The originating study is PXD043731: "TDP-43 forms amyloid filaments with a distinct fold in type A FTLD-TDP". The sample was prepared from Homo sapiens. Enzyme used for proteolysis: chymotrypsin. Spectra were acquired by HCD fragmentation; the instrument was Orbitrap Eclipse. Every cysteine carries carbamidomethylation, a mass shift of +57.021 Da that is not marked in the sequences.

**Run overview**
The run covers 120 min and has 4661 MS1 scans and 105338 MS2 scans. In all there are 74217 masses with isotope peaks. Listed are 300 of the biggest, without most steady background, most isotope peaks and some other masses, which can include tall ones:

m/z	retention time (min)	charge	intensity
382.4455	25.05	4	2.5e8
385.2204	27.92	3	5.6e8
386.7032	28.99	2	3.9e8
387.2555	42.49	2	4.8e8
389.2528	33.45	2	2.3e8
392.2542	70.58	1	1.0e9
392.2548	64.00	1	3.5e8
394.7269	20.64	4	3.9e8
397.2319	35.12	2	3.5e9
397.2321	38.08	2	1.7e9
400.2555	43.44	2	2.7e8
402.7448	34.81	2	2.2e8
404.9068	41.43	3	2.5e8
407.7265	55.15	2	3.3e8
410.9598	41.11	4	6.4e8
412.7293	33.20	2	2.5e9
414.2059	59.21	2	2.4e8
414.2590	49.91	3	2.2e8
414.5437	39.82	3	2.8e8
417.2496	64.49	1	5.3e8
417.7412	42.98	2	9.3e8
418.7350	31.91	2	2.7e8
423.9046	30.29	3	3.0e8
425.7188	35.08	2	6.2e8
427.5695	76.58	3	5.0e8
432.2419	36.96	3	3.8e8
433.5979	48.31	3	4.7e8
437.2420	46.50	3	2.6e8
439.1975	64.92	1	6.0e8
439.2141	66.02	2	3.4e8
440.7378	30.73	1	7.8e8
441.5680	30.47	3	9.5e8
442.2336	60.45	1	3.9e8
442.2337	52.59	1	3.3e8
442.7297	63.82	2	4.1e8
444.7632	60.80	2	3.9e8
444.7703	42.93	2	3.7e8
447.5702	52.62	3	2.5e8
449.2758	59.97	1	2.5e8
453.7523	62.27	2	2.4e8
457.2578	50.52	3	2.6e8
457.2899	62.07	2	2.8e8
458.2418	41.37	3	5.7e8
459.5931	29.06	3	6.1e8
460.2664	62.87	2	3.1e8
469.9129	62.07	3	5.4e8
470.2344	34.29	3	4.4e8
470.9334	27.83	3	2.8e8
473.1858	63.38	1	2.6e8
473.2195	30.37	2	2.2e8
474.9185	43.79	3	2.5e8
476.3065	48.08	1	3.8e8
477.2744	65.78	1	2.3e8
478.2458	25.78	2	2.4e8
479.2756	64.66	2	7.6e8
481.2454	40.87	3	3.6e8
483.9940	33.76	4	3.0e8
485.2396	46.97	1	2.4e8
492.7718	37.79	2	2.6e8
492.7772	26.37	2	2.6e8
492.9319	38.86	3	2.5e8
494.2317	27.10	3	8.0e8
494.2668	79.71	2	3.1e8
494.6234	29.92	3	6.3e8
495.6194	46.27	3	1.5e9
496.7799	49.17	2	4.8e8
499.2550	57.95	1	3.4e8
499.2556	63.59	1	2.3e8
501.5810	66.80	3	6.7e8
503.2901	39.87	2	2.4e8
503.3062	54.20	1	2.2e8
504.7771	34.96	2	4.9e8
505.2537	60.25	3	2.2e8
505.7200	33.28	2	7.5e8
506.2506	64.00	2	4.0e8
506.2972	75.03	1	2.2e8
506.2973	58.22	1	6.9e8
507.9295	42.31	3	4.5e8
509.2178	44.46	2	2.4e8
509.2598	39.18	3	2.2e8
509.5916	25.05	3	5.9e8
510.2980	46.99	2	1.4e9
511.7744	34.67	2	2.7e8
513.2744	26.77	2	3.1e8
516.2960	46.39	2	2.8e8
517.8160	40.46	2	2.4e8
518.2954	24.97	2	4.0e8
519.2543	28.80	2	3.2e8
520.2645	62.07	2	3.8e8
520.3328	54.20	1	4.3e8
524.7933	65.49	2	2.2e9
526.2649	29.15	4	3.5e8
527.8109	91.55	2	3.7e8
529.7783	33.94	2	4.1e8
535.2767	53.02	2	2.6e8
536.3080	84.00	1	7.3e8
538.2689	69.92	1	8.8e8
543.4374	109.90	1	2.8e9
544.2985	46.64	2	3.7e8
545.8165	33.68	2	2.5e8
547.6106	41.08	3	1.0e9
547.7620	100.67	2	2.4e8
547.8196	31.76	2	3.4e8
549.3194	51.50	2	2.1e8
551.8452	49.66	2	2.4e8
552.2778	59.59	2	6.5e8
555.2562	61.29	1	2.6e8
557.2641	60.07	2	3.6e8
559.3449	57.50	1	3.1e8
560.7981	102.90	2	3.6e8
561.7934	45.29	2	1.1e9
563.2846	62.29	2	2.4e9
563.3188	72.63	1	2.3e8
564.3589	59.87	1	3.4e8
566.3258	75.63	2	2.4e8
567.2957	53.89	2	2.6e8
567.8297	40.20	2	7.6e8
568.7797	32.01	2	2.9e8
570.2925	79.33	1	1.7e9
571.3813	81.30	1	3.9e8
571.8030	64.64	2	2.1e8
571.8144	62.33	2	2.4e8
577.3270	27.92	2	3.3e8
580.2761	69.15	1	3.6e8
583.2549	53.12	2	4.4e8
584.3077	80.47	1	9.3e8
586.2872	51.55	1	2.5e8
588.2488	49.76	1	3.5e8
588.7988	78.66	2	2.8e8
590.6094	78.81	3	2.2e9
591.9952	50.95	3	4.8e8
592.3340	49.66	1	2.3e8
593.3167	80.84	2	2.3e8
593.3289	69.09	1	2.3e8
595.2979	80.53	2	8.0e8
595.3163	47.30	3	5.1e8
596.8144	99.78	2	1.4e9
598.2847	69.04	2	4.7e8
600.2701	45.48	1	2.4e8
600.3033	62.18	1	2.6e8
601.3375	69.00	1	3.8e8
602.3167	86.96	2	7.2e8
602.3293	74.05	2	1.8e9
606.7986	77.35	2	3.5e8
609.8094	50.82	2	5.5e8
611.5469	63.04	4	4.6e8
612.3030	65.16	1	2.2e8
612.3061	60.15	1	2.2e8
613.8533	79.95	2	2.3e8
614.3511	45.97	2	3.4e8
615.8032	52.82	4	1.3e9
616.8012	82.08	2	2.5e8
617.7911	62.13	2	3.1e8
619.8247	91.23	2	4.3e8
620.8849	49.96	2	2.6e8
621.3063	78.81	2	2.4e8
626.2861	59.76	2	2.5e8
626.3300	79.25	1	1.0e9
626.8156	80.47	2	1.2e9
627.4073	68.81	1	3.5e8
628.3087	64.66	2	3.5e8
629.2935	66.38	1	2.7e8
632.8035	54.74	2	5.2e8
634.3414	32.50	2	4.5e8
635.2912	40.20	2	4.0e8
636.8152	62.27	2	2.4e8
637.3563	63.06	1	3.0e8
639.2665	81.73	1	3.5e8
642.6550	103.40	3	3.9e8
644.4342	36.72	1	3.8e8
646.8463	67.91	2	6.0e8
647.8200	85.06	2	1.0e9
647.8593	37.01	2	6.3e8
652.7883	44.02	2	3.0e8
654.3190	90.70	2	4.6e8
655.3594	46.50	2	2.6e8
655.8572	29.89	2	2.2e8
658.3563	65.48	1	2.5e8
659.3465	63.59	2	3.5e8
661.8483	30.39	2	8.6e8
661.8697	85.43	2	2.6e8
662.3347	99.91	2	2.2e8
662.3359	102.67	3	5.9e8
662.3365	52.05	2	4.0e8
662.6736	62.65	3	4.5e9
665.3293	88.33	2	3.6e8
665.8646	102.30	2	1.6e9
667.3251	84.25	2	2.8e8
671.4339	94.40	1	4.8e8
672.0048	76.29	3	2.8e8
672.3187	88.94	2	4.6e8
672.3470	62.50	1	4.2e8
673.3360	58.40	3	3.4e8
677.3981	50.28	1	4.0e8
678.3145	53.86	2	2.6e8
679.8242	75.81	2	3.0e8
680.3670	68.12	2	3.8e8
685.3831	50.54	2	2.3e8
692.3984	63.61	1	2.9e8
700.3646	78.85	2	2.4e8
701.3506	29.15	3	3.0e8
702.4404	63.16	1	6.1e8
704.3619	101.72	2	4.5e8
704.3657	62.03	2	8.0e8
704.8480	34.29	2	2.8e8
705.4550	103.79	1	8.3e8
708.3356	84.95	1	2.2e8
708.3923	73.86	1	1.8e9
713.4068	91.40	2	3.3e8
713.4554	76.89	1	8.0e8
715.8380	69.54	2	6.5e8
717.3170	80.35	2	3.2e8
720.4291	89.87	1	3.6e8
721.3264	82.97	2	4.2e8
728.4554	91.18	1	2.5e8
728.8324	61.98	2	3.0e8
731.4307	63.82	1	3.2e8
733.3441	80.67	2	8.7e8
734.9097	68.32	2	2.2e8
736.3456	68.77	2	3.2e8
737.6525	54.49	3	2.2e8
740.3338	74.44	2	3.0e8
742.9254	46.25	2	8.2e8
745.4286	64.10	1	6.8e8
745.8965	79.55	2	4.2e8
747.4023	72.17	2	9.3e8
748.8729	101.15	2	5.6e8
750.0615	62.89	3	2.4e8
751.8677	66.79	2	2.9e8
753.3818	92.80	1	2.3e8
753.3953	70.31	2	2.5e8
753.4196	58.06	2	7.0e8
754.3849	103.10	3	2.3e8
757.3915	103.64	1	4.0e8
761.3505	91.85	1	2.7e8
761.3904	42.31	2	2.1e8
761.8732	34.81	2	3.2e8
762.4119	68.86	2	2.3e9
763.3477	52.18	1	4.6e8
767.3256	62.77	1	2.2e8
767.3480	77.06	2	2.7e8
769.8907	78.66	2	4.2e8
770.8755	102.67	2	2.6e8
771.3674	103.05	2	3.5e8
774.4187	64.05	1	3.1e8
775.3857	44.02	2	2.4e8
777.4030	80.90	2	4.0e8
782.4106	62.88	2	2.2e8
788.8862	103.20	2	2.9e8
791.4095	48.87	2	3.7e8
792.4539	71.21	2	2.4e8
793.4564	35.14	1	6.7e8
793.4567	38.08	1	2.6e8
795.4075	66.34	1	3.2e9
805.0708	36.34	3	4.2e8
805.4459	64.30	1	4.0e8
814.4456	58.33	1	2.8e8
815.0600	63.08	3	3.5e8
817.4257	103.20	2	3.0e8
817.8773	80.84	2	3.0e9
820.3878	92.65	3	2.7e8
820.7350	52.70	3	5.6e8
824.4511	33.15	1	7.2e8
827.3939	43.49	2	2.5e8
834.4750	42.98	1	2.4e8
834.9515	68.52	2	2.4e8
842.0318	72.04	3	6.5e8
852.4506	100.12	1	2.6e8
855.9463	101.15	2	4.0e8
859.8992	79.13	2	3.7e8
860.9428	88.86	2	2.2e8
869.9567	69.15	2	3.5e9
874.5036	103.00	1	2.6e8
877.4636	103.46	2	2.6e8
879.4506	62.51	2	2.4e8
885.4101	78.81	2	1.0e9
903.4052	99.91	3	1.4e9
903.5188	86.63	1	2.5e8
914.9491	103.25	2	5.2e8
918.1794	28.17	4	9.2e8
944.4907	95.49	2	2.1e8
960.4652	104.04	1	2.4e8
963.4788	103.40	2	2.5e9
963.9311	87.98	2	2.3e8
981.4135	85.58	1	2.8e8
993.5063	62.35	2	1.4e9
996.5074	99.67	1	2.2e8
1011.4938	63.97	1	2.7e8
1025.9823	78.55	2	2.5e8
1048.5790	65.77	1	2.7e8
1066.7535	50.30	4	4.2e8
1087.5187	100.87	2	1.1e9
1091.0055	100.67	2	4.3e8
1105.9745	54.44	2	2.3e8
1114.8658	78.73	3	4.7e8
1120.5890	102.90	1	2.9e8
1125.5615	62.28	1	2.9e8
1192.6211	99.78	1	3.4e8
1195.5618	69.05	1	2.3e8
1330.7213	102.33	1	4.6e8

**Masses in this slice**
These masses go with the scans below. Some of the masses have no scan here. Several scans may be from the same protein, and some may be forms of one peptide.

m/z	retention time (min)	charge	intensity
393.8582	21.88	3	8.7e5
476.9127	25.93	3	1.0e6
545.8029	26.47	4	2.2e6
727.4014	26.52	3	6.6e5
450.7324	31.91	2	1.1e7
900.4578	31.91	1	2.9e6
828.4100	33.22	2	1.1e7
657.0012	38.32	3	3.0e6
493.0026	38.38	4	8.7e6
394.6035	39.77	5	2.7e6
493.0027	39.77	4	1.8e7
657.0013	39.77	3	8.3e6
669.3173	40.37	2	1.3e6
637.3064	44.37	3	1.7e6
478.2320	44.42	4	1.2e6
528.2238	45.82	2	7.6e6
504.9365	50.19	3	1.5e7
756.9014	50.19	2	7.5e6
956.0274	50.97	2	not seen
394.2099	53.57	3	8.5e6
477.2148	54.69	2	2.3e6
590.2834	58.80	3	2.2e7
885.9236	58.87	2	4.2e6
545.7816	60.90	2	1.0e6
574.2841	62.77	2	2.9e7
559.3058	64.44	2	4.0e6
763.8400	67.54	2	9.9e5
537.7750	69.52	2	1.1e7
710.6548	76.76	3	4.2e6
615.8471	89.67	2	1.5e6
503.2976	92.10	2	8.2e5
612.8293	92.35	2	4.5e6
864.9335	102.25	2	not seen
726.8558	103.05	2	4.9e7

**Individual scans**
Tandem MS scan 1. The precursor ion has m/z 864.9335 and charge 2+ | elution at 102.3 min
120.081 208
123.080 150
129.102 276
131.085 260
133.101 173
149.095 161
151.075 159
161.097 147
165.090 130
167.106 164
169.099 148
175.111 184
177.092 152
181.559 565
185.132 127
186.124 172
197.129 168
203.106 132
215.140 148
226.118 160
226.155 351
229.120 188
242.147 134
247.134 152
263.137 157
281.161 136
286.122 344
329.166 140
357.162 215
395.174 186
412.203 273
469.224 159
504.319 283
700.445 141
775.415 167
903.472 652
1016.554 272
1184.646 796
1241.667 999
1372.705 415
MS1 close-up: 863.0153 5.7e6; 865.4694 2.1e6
Peptide call: MGPAMGPALGAGIERMGL
Certainty: 90%
What each peak is: 775.415 is y7, 903.472 is y9, 1016.554 is y10, 1184.646 is y12, 1241.667 is y13, 1372.705 is y14, 286.122 is b3, 357.162 is b4, 329.166 is a4, 226.118 is internal GPA

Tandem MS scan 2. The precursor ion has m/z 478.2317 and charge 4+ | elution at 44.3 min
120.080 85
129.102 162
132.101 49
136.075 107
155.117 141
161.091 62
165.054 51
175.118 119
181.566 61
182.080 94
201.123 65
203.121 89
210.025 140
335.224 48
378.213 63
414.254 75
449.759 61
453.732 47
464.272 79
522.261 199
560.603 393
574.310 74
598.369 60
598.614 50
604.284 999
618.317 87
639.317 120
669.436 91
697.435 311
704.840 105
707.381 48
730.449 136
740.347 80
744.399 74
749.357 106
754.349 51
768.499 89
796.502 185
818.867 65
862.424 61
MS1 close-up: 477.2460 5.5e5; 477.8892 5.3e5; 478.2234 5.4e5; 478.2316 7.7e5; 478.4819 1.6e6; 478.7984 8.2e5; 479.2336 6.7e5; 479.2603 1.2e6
Peptide call: VMDRMGSVERMGSGIER
Certainty: 99%
What each peak is: 175.118 is y1, 618.317 is y6, 749.357 is y7, 639.317 is y12 2+, 704.840 is y13 2+, 522.261 is y14 3+, 560.603 is y15 3+, 604.284 is y16 3+, 203.121 is a2

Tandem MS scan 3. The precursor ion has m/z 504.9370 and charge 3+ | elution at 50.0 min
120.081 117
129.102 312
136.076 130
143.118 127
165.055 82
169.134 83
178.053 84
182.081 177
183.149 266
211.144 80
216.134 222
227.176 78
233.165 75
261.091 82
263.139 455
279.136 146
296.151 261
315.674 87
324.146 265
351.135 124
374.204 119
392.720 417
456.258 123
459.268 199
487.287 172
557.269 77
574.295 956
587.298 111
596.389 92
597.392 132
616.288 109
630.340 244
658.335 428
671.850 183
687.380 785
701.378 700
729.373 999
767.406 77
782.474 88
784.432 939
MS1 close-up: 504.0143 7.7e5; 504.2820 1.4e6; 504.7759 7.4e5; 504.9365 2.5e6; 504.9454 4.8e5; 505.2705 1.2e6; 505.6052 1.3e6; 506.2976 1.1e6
Peptide call: GLERMAAPIDRVGQ
Certainty: 99%
What each peak is: 459.268 is y4, 574.295 is y5, 687.380 is y6, 784.432 is y7, 392.720 is y7 2+, 671.850 is y12 2+, 456.258 is b4, 587.298 is b5, 658.335 is b6, 729.373 is b7, 557.269 is y5-NH3, 279.136 is y5-NH3 2+, 767.406 is y7-NH3, 143.118 is a2, 630.340 is a6, 701.378 is a7, 183.149 is internal PI-CO, 211.144 is internal PI

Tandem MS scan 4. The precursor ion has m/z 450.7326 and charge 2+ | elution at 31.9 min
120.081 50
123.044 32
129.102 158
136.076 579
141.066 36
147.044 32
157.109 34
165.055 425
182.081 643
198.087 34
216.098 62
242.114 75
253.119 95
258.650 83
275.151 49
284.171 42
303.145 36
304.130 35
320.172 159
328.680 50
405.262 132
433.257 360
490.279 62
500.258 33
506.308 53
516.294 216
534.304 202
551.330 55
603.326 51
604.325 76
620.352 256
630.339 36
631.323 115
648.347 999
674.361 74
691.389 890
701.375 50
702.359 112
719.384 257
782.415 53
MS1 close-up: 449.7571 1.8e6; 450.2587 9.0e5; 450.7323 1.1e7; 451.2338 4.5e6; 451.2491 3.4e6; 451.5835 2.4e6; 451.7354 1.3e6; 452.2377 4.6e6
Peptide call: RYLTNAY
Certainty: 99%
What each peak is: 182.081 is y1, 253.119 is y2, 320.172 is b2, 433.257 is b3, 534.304 is b4, 648.347 is b5, 719.384 is b6, 303.145 is b2-NH3, 516.294 is b4-H2O, 258.650 is b4-H2O 2+, 630.339 is b5-H2O, 631.323 is b5-NH3, 701.375 is b6-H2O, 702.359 is b6-NH3, 405.262 is a3, 506.308 is a4, 620.352 is a5, 691.389 is a6, 198.087 is internal TN-H2O, 216.098 is internal TN, 136.076 is imm. Y

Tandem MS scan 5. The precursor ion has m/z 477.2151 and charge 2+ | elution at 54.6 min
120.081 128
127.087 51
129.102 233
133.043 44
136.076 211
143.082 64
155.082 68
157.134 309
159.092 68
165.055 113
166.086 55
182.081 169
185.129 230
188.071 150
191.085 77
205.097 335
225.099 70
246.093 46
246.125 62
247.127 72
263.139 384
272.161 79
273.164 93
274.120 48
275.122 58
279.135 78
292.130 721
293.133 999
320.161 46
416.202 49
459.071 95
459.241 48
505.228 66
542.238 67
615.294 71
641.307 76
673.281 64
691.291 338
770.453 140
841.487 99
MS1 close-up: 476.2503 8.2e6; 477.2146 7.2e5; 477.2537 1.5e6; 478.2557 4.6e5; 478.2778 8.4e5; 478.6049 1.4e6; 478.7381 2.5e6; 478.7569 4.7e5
Peptide call: KMGGMEGPF
Certainty: 99%
What each peak is: 166.086 is y1, 263.139 is y2, 320.161 is y3, 505.228 is b5, 691.291 is b7, 673.281 is b7-H2O, 120.081 is imm. F

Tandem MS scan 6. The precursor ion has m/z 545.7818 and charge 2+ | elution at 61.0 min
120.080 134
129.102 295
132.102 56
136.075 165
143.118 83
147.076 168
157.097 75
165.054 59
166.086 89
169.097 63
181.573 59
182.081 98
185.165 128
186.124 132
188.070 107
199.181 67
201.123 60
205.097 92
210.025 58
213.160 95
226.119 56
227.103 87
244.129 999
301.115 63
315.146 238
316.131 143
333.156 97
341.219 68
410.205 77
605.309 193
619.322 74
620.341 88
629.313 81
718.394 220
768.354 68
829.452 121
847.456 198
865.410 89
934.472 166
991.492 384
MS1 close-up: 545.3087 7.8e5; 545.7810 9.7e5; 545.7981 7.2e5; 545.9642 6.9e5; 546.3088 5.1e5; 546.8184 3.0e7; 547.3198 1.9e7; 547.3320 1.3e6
Peptide call: VGSEIERMGL
Certainty: 99%
What each peak is: 132.102 is y1, 605.309 is y5, 718.394 is y6, 934.472 is y8, 991.492 is y9, 157.097 is b2, 244.129 is b3, 226.119 is b3-H2O, 129.102 is a2

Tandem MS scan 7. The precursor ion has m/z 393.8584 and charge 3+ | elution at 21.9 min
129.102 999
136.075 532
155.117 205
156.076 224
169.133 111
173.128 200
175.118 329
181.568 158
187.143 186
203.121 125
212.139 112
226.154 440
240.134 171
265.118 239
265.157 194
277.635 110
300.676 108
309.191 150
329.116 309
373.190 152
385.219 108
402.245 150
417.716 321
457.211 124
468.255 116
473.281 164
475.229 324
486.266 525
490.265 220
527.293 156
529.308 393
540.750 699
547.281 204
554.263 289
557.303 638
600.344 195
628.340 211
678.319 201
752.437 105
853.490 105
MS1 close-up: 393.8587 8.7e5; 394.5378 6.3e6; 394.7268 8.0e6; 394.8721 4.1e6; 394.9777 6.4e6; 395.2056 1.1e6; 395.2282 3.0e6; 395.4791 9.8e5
Peptide call: VMDRMGSVER
Certainty: 99%
What each peak is: 175.118 is y1, 490.265 is y4, 547.281 is y5, 678.319 is y6, 417.716 is y7 2+, 475.229 is y8 2+, 540.750 is y9 2+, 385.219 is y3-H2O, 203.121 is a2

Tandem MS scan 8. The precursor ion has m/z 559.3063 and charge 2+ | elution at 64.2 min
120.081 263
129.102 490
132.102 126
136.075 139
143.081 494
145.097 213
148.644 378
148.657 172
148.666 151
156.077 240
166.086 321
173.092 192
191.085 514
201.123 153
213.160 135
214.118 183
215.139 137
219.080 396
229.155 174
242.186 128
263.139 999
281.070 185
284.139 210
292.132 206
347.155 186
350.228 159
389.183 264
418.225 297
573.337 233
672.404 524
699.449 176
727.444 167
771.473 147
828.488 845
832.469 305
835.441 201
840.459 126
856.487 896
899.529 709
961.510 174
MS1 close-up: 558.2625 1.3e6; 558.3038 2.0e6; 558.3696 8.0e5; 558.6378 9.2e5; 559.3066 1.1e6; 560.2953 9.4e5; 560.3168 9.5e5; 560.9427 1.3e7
Peptide call: SMAGVVVRADI
Certainty: 99%
What each peak is: 132.102 is y1, 573.337 is y5, 672.404 is y6, 771.473 is y7, 828.488 is y8, 899.529 is y9, 219.080 is b2, 191.085 is a2

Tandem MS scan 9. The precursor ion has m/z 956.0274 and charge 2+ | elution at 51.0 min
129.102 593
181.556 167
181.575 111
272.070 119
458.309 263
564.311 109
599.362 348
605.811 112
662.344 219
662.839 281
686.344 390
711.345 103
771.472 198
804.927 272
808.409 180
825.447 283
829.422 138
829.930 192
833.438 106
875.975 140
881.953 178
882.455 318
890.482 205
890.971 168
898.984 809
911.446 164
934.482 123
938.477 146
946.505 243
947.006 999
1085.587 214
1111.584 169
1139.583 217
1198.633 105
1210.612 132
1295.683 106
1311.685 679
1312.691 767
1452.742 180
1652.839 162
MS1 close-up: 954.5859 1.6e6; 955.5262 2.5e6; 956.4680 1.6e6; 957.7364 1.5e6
Peptide call: IKNSRPEANEALERGLL via the M+1 peak
Certainty: 99%
What each peak is: 458.309 is y4, 771.472 is y7, 1085.587 is y10, 1311.685 is y12, 898.984 is y16 2+, 599.362 is b5, 825.447 is b7, 1139.583 is b10, 1210.612 is b11, 605.811 is b11 2+, 1452.742 is b13, 804.927 is b14 2+, 833.438 is b15 2+, 890.482 is y16-NH3 2+, 1111.584 is a10, 947.006 is precursor-NH3 2+, 1312.691 is y12 isotope

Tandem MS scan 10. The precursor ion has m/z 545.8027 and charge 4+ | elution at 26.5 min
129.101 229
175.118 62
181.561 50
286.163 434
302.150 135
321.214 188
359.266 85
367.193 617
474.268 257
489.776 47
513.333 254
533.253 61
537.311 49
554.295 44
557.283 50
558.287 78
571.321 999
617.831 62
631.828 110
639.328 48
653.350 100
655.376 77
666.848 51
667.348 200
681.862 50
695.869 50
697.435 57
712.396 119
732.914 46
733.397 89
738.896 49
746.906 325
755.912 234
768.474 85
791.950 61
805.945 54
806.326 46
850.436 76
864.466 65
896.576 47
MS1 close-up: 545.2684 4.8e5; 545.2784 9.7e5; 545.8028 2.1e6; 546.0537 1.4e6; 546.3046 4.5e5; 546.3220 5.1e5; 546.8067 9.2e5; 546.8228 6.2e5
Peptide call: KRGEIIAKQGGGGGGGSVPGIER
Certainty: 90%
What each peak is: 175.118 is y1, 474.268 is y4, 571.321 is y5, 286.163 is y5 2+, 697.435 is b6, 768.474 is b7, 896.576 is b8, 655.376 is b14 2+, 712.396 is b16 2+, 755.912 is b17 2+, 554.295 is y5-NH3, 653.350 is y6-NH3, 746.906 is b17-H2O 2+

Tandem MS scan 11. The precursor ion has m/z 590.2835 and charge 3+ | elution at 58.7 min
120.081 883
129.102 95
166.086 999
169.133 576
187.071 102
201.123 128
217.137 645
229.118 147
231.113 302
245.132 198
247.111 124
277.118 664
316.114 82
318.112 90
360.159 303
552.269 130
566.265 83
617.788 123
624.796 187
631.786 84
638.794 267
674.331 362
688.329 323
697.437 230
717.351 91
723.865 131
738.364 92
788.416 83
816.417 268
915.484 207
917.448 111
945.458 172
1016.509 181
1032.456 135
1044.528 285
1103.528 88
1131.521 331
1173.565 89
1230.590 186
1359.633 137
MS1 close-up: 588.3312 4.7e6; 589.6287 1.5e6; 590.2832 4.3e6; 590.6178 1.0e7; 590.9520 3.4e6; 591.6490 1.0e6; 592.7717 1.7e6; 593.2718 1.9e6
Peptide call: LMDAEGKSRGCAVVEF
Certainty: 90%
What each peak is: 166.086 is y1, 245.132 is b2, 360.159 is b3, 638.794 is b12 2+, 688.329 is b13 2+, 277.118 is y2-H2O, 217.137 is a2, 187.071 is internal DA, 201.123 is internal VE-CO, 229.118 is internal VE, 316.114 is internal DAE, 318.112 is internal MDA, 120.081 is imm. F

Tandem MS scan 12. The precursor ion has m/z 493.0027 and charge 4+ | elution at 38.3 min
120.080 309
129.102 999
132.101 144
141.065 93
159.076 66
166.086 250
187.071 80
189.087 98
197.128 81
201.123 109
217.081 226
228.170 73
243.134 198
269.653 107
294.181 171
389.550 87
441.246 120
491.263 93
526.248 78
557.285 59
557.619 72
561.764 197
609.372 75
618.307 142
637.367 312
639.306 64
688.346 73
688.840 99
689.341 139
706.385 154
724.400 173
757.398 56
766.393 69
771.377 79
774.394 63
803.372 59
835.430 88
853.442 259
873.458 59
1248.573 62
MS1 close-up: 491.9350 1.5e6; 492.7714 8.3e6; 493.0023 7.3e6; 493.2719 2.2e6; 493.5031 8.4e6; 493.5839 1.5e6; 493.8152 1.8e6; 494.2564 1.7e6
Peptide call: ADIKMEN[Deamidated]GKSKGCGVVKF
Certainty: 95%
What each peak is: 166.086 is y1, 294.181 is y2, 197.128 is y3 2+, 766.393 is y7, 491.263 is y9 2+, 389.550 is y11 3+, 771.377 is y14 2+, 835.430 is y15 2+, 557.285 is y15 3+, 187.071 is b2, 803.372 is b7, 526.248 is b15 3+, 159.076 is a2, 120.080 is imm. F, 557.619 is y15 3+ isotope

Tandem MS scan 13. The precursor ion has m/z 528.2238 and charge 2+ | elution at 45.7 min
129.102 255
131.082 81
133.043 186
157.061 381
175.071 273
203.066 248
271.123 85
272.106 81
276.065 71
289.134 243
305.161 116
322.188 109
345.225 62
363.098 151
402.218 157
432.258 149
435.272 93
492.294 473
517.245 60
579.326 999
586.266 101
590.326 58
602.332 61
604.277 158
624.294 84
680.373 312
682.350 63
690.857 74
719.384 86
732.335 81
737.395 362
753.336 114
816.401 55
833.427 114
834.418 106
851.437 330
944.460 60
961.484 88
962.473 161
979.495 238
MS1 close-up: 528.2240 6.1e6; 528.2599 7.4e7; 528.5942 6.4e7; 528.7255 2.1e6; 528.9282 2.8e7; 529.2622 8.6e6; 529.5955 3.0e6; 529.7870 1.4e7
Peptide call: GGGMENMGRF
Certainty: 90%
What each peak is: 322.188 is y2, 624.294 is y5, 753.336 is y6, 305.161 is y2-NH3

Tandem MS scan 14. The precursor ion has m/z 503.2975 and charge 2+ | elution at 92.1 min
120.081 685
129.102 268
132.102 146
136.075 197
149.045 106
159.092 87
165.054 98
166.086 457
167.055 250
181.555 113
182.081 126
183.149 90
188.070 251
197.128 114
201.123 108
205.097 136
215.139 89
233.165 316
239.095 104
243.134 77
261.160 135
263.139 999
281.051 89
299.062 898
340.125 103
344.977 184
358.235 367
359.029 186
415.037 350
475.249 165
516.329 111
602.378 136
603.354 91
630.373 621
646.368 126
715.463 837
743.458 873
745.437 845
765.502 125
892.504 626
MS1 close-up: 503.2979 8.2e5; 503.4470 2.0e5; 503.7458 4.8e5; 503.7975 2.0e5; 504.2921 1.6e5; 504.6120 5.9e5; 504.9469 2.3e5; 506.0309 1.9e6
Peptide call: IFVRNLPF
Certainty: 99%
What each peak is: 166.086 is y1, 263.139 is y2, 646.368 is y5, 745.437 is y6, 892.504 is y7, 261.160 is b2, 516.329 is b4, 630.373 is b5, 743.458 is b6, 233.165 is a2, 602.378 is a5, 715.463 is a6, 120.081 is imm. F

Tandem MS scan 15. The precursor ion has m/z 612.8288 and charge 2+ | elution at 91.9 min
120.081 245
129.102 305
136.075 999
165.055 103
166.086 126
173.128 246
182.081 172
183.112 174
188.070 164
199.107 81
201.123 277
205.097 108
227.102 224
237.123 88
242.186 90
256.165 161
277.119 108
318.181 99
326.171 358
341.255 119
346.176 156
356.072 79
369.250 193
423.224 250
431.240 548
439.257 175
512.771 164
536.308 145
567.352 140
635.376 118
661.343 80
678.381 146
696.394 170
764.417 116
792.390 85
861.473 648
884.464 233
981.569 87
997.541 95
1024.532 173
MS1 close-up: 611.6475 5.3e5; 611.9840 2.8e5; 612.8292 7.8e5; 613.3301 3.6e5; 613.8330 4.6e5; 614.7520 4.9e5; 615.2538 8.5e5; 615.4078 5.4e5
Peptide call: VTYPEVLKEF
Certainty: 99%
What each peak is: 166.086 is y1, 423.224 is y3, 536.308 is y4, 635.376 is y5, 764.417 is y6, 861.473 is y7, 431.240 is y7 2+, 1024.532 is y8, 512.771 is y8 2+, 201.123 is b2, 277.119 is y2-H2O, 183.112 is b2-H2O, 346.176 is b3-H2O, 173.128 is a2, 199.107 is internal PE-CO, 227.102 is internal PE, 242.186 is internal LK, 326.171 is internal PEV, 341.255 is internal VLK, 439.257 is internal PEVL, 567.352 is internal PEVLK, 696.394 is internal PEVLKE, 120.081 is imm. F, 136.075 is imm. Y

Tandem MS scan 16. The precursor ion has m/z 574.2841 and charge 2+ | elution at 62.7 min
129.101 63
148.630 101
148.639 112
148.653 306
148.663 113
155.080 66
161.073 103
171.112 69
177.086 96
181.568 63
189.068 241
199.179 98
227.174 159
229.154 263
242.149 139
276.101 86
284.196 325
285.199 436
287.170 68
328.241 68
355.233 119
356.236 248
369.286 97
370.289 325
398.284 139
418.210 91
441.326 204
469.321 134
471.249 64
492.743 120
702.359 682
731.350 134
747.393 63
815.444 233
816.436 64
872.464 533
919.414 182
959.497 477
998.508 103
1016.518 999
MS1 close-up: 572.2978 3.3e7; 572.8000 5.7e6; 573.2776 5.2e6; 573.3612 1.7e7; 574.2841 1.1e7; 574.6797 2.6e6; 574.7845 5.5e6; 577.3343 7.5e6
Peptide call: MGSGIERMGPL
Certainty: 99%
What each peak is: 229.154 is y2, 702.359 is y6, 815.444 is y7, 872.464 is y8, 959.497 is y9, 1016.518 is y10, 189.068 is b2, 276.101 is b3, 731.350 is b7, 919.414 is b9, 471.249 is y9-H2O 2+, 998.508 is y10-H2O, 161.073 is a2, 155.080 is internal GP, 171.112 is internal GI

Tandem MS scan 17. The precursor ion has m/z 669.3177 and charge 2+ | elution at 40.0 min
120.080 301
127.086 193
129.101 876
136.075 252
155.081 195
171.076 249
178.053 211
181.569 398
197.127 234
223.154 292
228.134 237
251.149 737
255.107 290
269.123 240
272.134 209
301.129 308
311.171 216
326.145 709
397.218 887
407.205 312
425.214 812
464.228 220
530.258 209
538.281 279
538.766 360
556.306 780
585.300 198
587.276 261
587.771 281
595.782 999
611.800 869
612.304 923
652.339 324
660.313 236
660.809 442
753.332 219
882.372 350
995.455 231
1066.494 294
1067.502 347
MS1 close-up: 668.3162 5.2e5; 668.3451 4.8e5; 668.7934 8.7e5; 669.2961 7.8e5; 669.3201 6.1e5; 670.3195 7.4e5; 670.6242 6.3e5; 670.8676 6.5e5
Peptide call: DRAIEMERGNF
Certainty: 99%
What each peak is: 753.332 is y6, 882.372 is y7, 995.455 is y8, 1066.494 is y9, 611.800 is y10 2+, 272.134 is b2, 585.300 is b5, 255.107 is b2-NH3, 326.145 is b3-NH3, 660.313 is precursor-H2O 2+, 120.080 is imm. F, 612.304 is y10 2+ isotope, 1067.502 is y9 isotope

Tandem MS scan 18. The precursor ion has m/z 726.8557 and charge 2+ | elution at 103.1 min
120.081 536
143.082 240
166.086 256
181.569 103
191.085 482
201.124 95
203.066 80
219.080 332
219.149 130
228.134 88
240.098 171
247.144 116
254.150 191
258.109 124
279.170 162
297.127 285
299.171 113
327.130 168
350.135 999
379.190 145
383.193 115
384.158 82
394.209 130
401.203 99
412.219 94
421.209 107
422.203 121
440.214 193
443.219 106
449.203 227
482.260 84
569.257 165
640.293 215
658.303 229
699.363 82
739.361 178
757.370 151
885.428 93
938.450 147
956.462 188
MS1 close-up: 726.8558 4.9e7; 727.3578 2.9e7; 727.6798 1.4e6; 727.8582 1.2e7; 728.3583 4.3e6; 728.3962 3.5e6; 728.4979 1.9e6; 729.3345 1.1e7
Peptide call: EQSIEAVQAISMF
Certainty: 99%
What each peak is: 166.086 is y1, 297.127 is y2, 384.158 is y3, 258.109 is b2, 658.303 is b6, 757.370 is b7, 885.428 is b8, 956.462 is b9, 240.098 is b2-H2O, 327.130 is b3-H2O, 440.214 is b4-H2O, 569.257 is b5-H2O, 640.293 is b6-H2O, 739.361 is b7-H2O, 938.450 is b9-H2O, 191.085 is internal SM-CO, 201.124 is internal SI, 219.080 is internal SM, 228.134 is internal VQ, 299.171 is internal AVQ, 401.203 is internal SIEA, 120.081 is imm. F

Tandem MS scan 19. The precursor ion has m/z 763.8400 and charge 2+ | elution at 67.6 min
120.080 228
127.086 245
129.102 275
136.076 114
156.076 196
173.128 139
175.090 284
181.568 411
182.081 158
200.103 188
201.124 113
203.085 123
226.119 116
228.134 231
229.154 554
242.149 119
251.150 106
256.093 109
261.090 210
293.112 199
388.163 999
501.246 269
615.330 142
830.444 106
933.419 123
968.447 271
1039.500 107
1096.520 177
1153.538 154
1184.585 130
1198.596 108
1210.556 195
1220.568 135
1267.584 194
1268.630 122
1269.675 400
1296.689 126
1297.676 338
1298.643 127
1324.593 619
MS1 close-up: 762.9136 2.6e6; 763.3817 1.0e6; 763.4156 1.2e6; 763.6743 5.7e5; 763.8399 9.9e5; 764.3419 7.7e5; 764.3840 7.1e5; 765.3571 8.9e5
Peptide call: AMGGGGGASFDRAIEM
Certainty: 90%
What each peak is: 968.447 is y8, 1039.500 is y9, 1096.520 is y10, 1153.538 is y11, 1210.556 is y12, 1267.584 is y13, 1324.593 is y14, 203.085 is b2, 261.090 is y2-H2O, 175.090 is a2, 120.080 is imm. F

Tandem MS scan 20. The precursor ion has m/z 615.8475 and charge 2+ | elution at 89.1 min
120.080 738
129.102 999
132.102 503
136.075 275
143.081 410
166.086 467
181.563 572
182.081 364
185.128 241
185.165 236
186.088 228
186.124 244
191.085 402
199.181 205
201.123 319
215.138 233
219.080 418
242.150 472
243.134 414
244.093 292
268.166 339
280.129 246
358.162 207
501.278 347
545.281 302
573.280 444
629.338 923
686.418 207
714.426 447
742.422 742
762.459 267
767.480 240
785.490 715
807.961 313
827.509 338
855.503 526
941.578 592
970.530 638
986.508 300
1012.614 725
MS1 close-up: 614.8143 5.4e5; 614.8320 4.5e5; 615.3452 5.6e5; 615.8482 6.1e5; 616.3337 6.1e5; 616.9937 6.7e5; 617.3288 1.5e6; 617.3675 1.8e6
Compared with scan 8, this peptide measures about 113.08 Da heavier. Recurring here: that scan's b2 and y1. Moved by the same mass: scan 8's y5 to 686.418 (y6 here), y6 to 785.490 (y7 here), y8 to 941.578 (y9 here), y9 to 1012.614 (y10 here).
Peptide call: SMAGVVVRADIL
Certainty: 99%
What each peak is: 132.102 is y1, 686.418 is y6, 785.490 is y7, 941.578 is y9, 1012.614 is y10, 219.080 is b2, 986.508 is b10, 767.480 is y7-H2O, 191.085 is a2

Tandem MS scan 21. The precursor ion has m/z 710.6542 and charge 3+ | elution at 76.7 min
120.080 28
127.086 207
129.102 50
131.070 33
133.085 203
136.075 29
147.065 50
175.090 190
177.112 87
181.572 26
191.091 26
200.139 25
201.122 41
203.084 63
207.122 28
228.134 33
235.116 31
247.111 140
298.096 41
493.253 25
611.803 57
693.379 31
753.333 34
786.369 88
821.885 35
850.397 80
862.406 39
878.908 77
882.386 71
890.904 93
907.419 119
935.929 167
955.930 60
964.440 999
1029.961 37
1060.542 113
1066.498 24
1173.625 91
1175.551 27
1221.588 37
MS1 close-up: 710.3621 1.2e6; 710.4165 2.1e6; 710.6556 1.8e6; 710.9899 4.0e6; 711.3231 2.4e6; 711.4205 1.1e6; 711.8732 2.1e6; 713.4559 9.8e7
Compared with scan 17, the neutral mass is about 792.32 Da heavier. Shared peaks include that scan's y6, y7, y9 and y10 2+.
Peptide call: AMGGGGGASFDRAIEMERGNF
Certainty: 99%
What each peak is: 493.253 is y4, 753.333 is y6, 882.386 is y7, 1066.498 is y9, 611.803 is y10 2+, 786.369 is y13 2+, 821.885 is y14 2+, 850.397 is y15 2+, 878.908 is y16 2+, 907.419 is y17 2+, 935.929 is y18 2+, 964.440 is y19 2+, 1029.961 is y20 2+, 203.084 is b2, 955.930 is y19-NH3 2+, 175.090 is a2, 120.080 is imm. F

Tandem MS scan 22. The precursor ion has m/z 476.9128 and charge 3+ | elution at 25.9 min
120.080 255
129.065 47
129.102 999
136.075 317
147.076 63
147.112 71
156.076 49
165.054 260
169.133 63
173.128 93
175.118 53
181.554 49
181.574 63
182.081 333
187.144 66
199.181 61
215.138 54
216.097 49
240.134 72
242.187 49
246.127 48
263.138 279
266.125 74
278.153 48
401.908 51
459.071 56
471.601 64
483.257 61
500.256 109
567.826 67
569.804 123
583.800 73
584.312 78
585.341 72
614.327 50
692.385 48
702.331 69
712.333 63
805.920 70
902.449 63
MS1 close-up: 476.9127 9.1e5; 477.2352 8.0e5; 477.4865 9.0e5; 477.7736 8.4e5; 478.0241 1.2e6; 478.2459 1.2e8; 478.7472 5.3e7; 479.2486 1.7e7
Peptide call: TKEAPSIENHFR
Certainty: 80%
What each peak is: 175.118 is y1, 702.331 is y5, 902.449 is y7, 500.256 is y8 2+, 120.080 is imm. F

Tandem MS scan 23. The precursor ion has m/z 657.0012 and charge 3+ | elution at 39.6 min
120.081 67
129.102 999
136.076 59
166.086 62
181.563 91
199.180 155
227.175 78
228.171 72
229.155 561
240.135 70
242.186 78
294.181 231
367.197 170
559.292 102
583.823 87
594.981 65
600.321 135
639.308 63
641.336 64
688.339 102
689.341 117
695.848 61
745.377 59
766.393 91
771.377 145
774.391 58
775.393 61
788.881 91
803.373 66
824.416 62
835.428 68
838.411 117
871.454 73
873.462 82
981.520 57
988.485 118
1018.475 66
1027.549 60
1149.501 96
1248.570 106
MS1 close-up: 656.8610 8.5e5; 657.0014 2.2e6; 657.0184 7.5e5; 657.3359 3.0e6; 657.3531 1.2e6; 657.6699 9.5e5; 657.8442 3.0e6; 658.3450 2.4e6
Same neutral mass as scan 12, in a different charge state. The peaks in common include that scan's y1, y2, y7, y14 2+ and y15 2+.
Peptide call: ADIKMEN[Deamidated]GKSKGCGVVKF
Certainty: 99%
What each peak is: 166.086 is y1, 294.181 is y2, 766.393 is y7, 981.520 is y9, 583.823 is y11 2+, 641.336 is y12 2+, 771.377 is y14 2+, 835.428 is y15 2+, 594.981 is y16 3+, 559.292 is b5, 688.339 is b6, 988.485 is b9, 788.881 is b15 2+, 838.411 is b16 2+, 120.081 is imm. F

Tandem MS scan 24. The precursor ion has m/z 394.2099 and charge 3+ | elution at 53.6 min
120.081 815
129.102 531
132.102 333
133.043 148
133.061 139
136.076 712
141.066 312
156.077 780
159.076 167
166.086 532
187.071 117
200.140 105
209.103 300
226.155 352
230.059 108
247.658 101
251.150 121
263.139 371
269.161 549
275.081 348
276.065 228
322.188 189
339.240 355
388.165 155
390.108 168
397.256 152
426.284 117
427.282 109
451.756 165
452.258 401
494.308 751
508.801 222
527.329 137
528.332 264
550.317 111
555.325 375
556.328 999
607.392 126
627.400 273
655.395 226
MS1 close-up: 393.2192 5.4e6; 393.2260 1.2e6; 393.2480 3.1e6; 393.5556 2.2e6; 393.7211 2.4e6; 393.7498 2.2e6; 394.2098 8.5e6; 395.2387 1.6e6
Peptide call: ADCNLLPKLH
Certainty: 99%
What each peak is: 156.077 is y1, 269.161 is y2, 397.256 is y3, 494.308 is y4, 247.658 is y4 2+, 607.392 is y5, 187.071 is b2, 251.150 is y2-H2O, 159.076 is a2, 339.240 is internal LPK, 388.165 is internal CNL, 390.108 is internal DCN, 133.043 is imm. C(cam)

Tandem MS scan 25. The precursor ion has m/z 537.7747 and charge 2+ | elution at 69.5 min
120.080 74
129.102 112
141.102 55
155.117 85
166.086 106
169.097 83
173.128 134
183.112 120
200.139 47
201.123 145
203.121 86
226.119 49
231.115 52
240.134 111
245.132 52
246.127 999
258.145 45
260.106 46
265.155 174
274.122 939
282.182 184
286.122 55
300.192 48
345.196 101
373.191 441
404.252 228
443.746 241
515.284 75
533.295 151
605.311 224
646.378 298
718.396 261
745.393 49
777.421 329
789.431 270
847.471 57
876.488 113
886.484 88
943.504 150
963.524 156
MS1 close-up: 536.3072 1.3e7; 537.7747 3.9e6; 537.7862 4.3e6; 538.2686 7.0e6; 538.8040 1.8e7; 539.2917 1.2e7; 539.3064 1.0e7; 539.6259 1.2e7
Peptide call: MGPAIERMGL
Certainty: 99%
What each peak is: 605.311 is y5, 718.396 is y6, 789.431 is y7, 886.484 is y8, 443.746 is y8 2+, 943.504 is y9, 286.122 is b3

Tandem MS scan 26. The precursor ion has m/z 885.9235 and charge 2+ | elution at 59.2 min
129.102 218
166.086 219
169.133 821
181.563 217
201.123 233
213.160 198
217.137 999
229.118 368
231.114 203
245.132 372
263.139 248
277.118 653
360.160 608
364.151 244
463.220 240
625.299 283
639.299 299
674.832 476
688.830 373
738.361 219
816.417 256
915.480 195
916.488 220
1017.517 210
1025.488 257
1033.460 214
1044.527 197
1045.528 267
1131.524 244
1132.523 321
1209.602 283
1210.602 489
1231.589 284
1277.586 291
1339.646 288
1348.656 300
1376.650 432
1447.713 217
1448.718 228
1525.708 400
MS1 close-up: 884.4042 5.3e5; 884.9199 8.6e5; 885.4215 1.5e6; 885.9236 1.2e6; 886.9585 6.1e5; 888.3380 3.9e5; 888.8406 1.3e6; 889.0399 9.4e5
Peptide call: LMDAEGKSRGCAVVEF via the M+2 peak
Certainty: 70%
What each peak is: 166.086 is y1, 1209.602 is y11, 245.132 is b2, 360.160 is b3, 1045.528 is b10, 277.118 is y2-H2O, 217.137 is a2, 1017.517 is a10, 1210.602 is y11 isotope

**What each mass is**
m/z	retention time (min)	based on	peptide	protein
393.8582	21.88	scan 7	VMDRMGSVER	HNRNPM
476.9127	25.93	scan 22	TKEAPSIENHFR (uncertain)	C2orf69, if the peptide is right
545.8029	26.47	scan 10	KRGEIIAKQGGGGGGGSVPGIER	HNRNPM
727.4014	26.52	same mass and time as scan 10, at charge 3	KRGEIIAKQGGGGGGGSVPGIER	HNRNPM
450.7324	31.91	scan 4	RYLTNAY	CLIC4
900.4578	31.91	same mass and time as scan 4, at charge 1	RYLTNAY	CLIC4
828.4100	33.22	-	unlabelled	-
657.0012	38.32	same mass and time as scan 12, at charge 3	ADIKMEN[Deamidated]GKSKGCGVVKF	HNRNPM
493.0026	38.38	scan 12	ADIKMEN[Deamidated]GKSKGCGVVKF	HNRNPM
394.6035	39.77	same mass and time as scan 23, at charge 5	ADIKMEN[Deamidated]GKSKGCGVVKF	HNRNPM
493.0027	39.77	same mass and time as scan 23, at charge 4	ADIKMEN[Deamidated]GKSKGCGVVKF	HNRNPM
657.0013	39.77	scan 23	ADIKMEN[Deamidated]GKSKGCGVVKF	HNRNPM
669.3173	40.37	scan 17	DRAIEMERGNF	HNRNPM
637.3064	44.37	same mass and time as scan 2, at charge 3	VMDRMGSVERMGSGIER	HNRNPM
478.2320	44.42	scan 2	VMDRMGSVERMGSGIER	HNRNPM
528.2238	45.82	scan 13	GGGMENMGRF	HNRNPM
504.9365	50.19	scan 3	GLERMAAPIDRVGQ	HNRNPM
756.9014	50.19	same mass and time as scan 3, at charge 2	GLERMAAPIDRVGQ	HNRNPM
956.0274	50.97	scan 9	IKNSRPEANEALERGLL via the M+1 peak	CLIC4
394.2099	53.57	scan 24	ADCNLLPKLH	CLIC4 (or a close relative)
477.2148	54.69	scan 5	KMGGMEGPF	HNRNPM
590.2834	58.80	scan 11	LMDAEGKSRGCAVVEF	HNRNPM
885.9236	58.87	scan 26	LMDAEGKSRGCAVVEF via the M+2 peak (uncertain)	HNRNPM, if the peptide is right
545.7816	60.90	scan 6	VGSEIERMGL	HNRNPM
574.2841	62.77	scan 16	MGSGIERMGPL	HNRNPM
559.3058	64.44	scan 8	SMAGVVVRADI	HNRNPM
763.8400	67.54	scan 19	AMGGGGGASFDRAIEM	HNRNPM
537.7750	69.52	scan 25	MGPAIERMGL	HNRNPM
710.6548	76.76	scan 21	AMGGGGGASFDRAIEMERGNF	HNRNPM
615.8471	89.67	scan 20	SMAGVVVRADIL	HNRNPM
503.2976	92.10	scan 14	IFVRNLPF	HNRNPM (or a close relative)
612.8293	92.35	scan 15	VTYPEVLKEF	C2orf69
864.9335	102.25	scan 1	MGPAMGPALGAGIERMGL	HNRNPM
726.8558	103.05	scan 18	EQSIEAVQAISMF	HNRNPM

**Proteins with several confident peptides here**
- Scans 1, 2, 3, 5, 6, 7, 8, 10, 11, 12, 13, 14, 16, 17, 18, 19, 20, 21, 23 and 25: 19 peptides of Heterogeneous nuclear ribonucleoprotein M (HNRNPM, P52272). These scans cover residues 104-119, 225-236, 252-264, 345-363, 381-403, 430-460, 493-506, 518-527, 592-630, 655-662 and 682-699 of its 730 residues. 1 of the peptides could also come from a close relative. Scan 26 may belong here too.
- Scans 4, 9 and 24: 3 peptides of Chloride intracellular channel protein 4 (CLIC4, Q9Y696). These scans cover residues 129-145, 187-196 and 219-225 of its 253 residues. 1 of the peptides could also come from a close relative.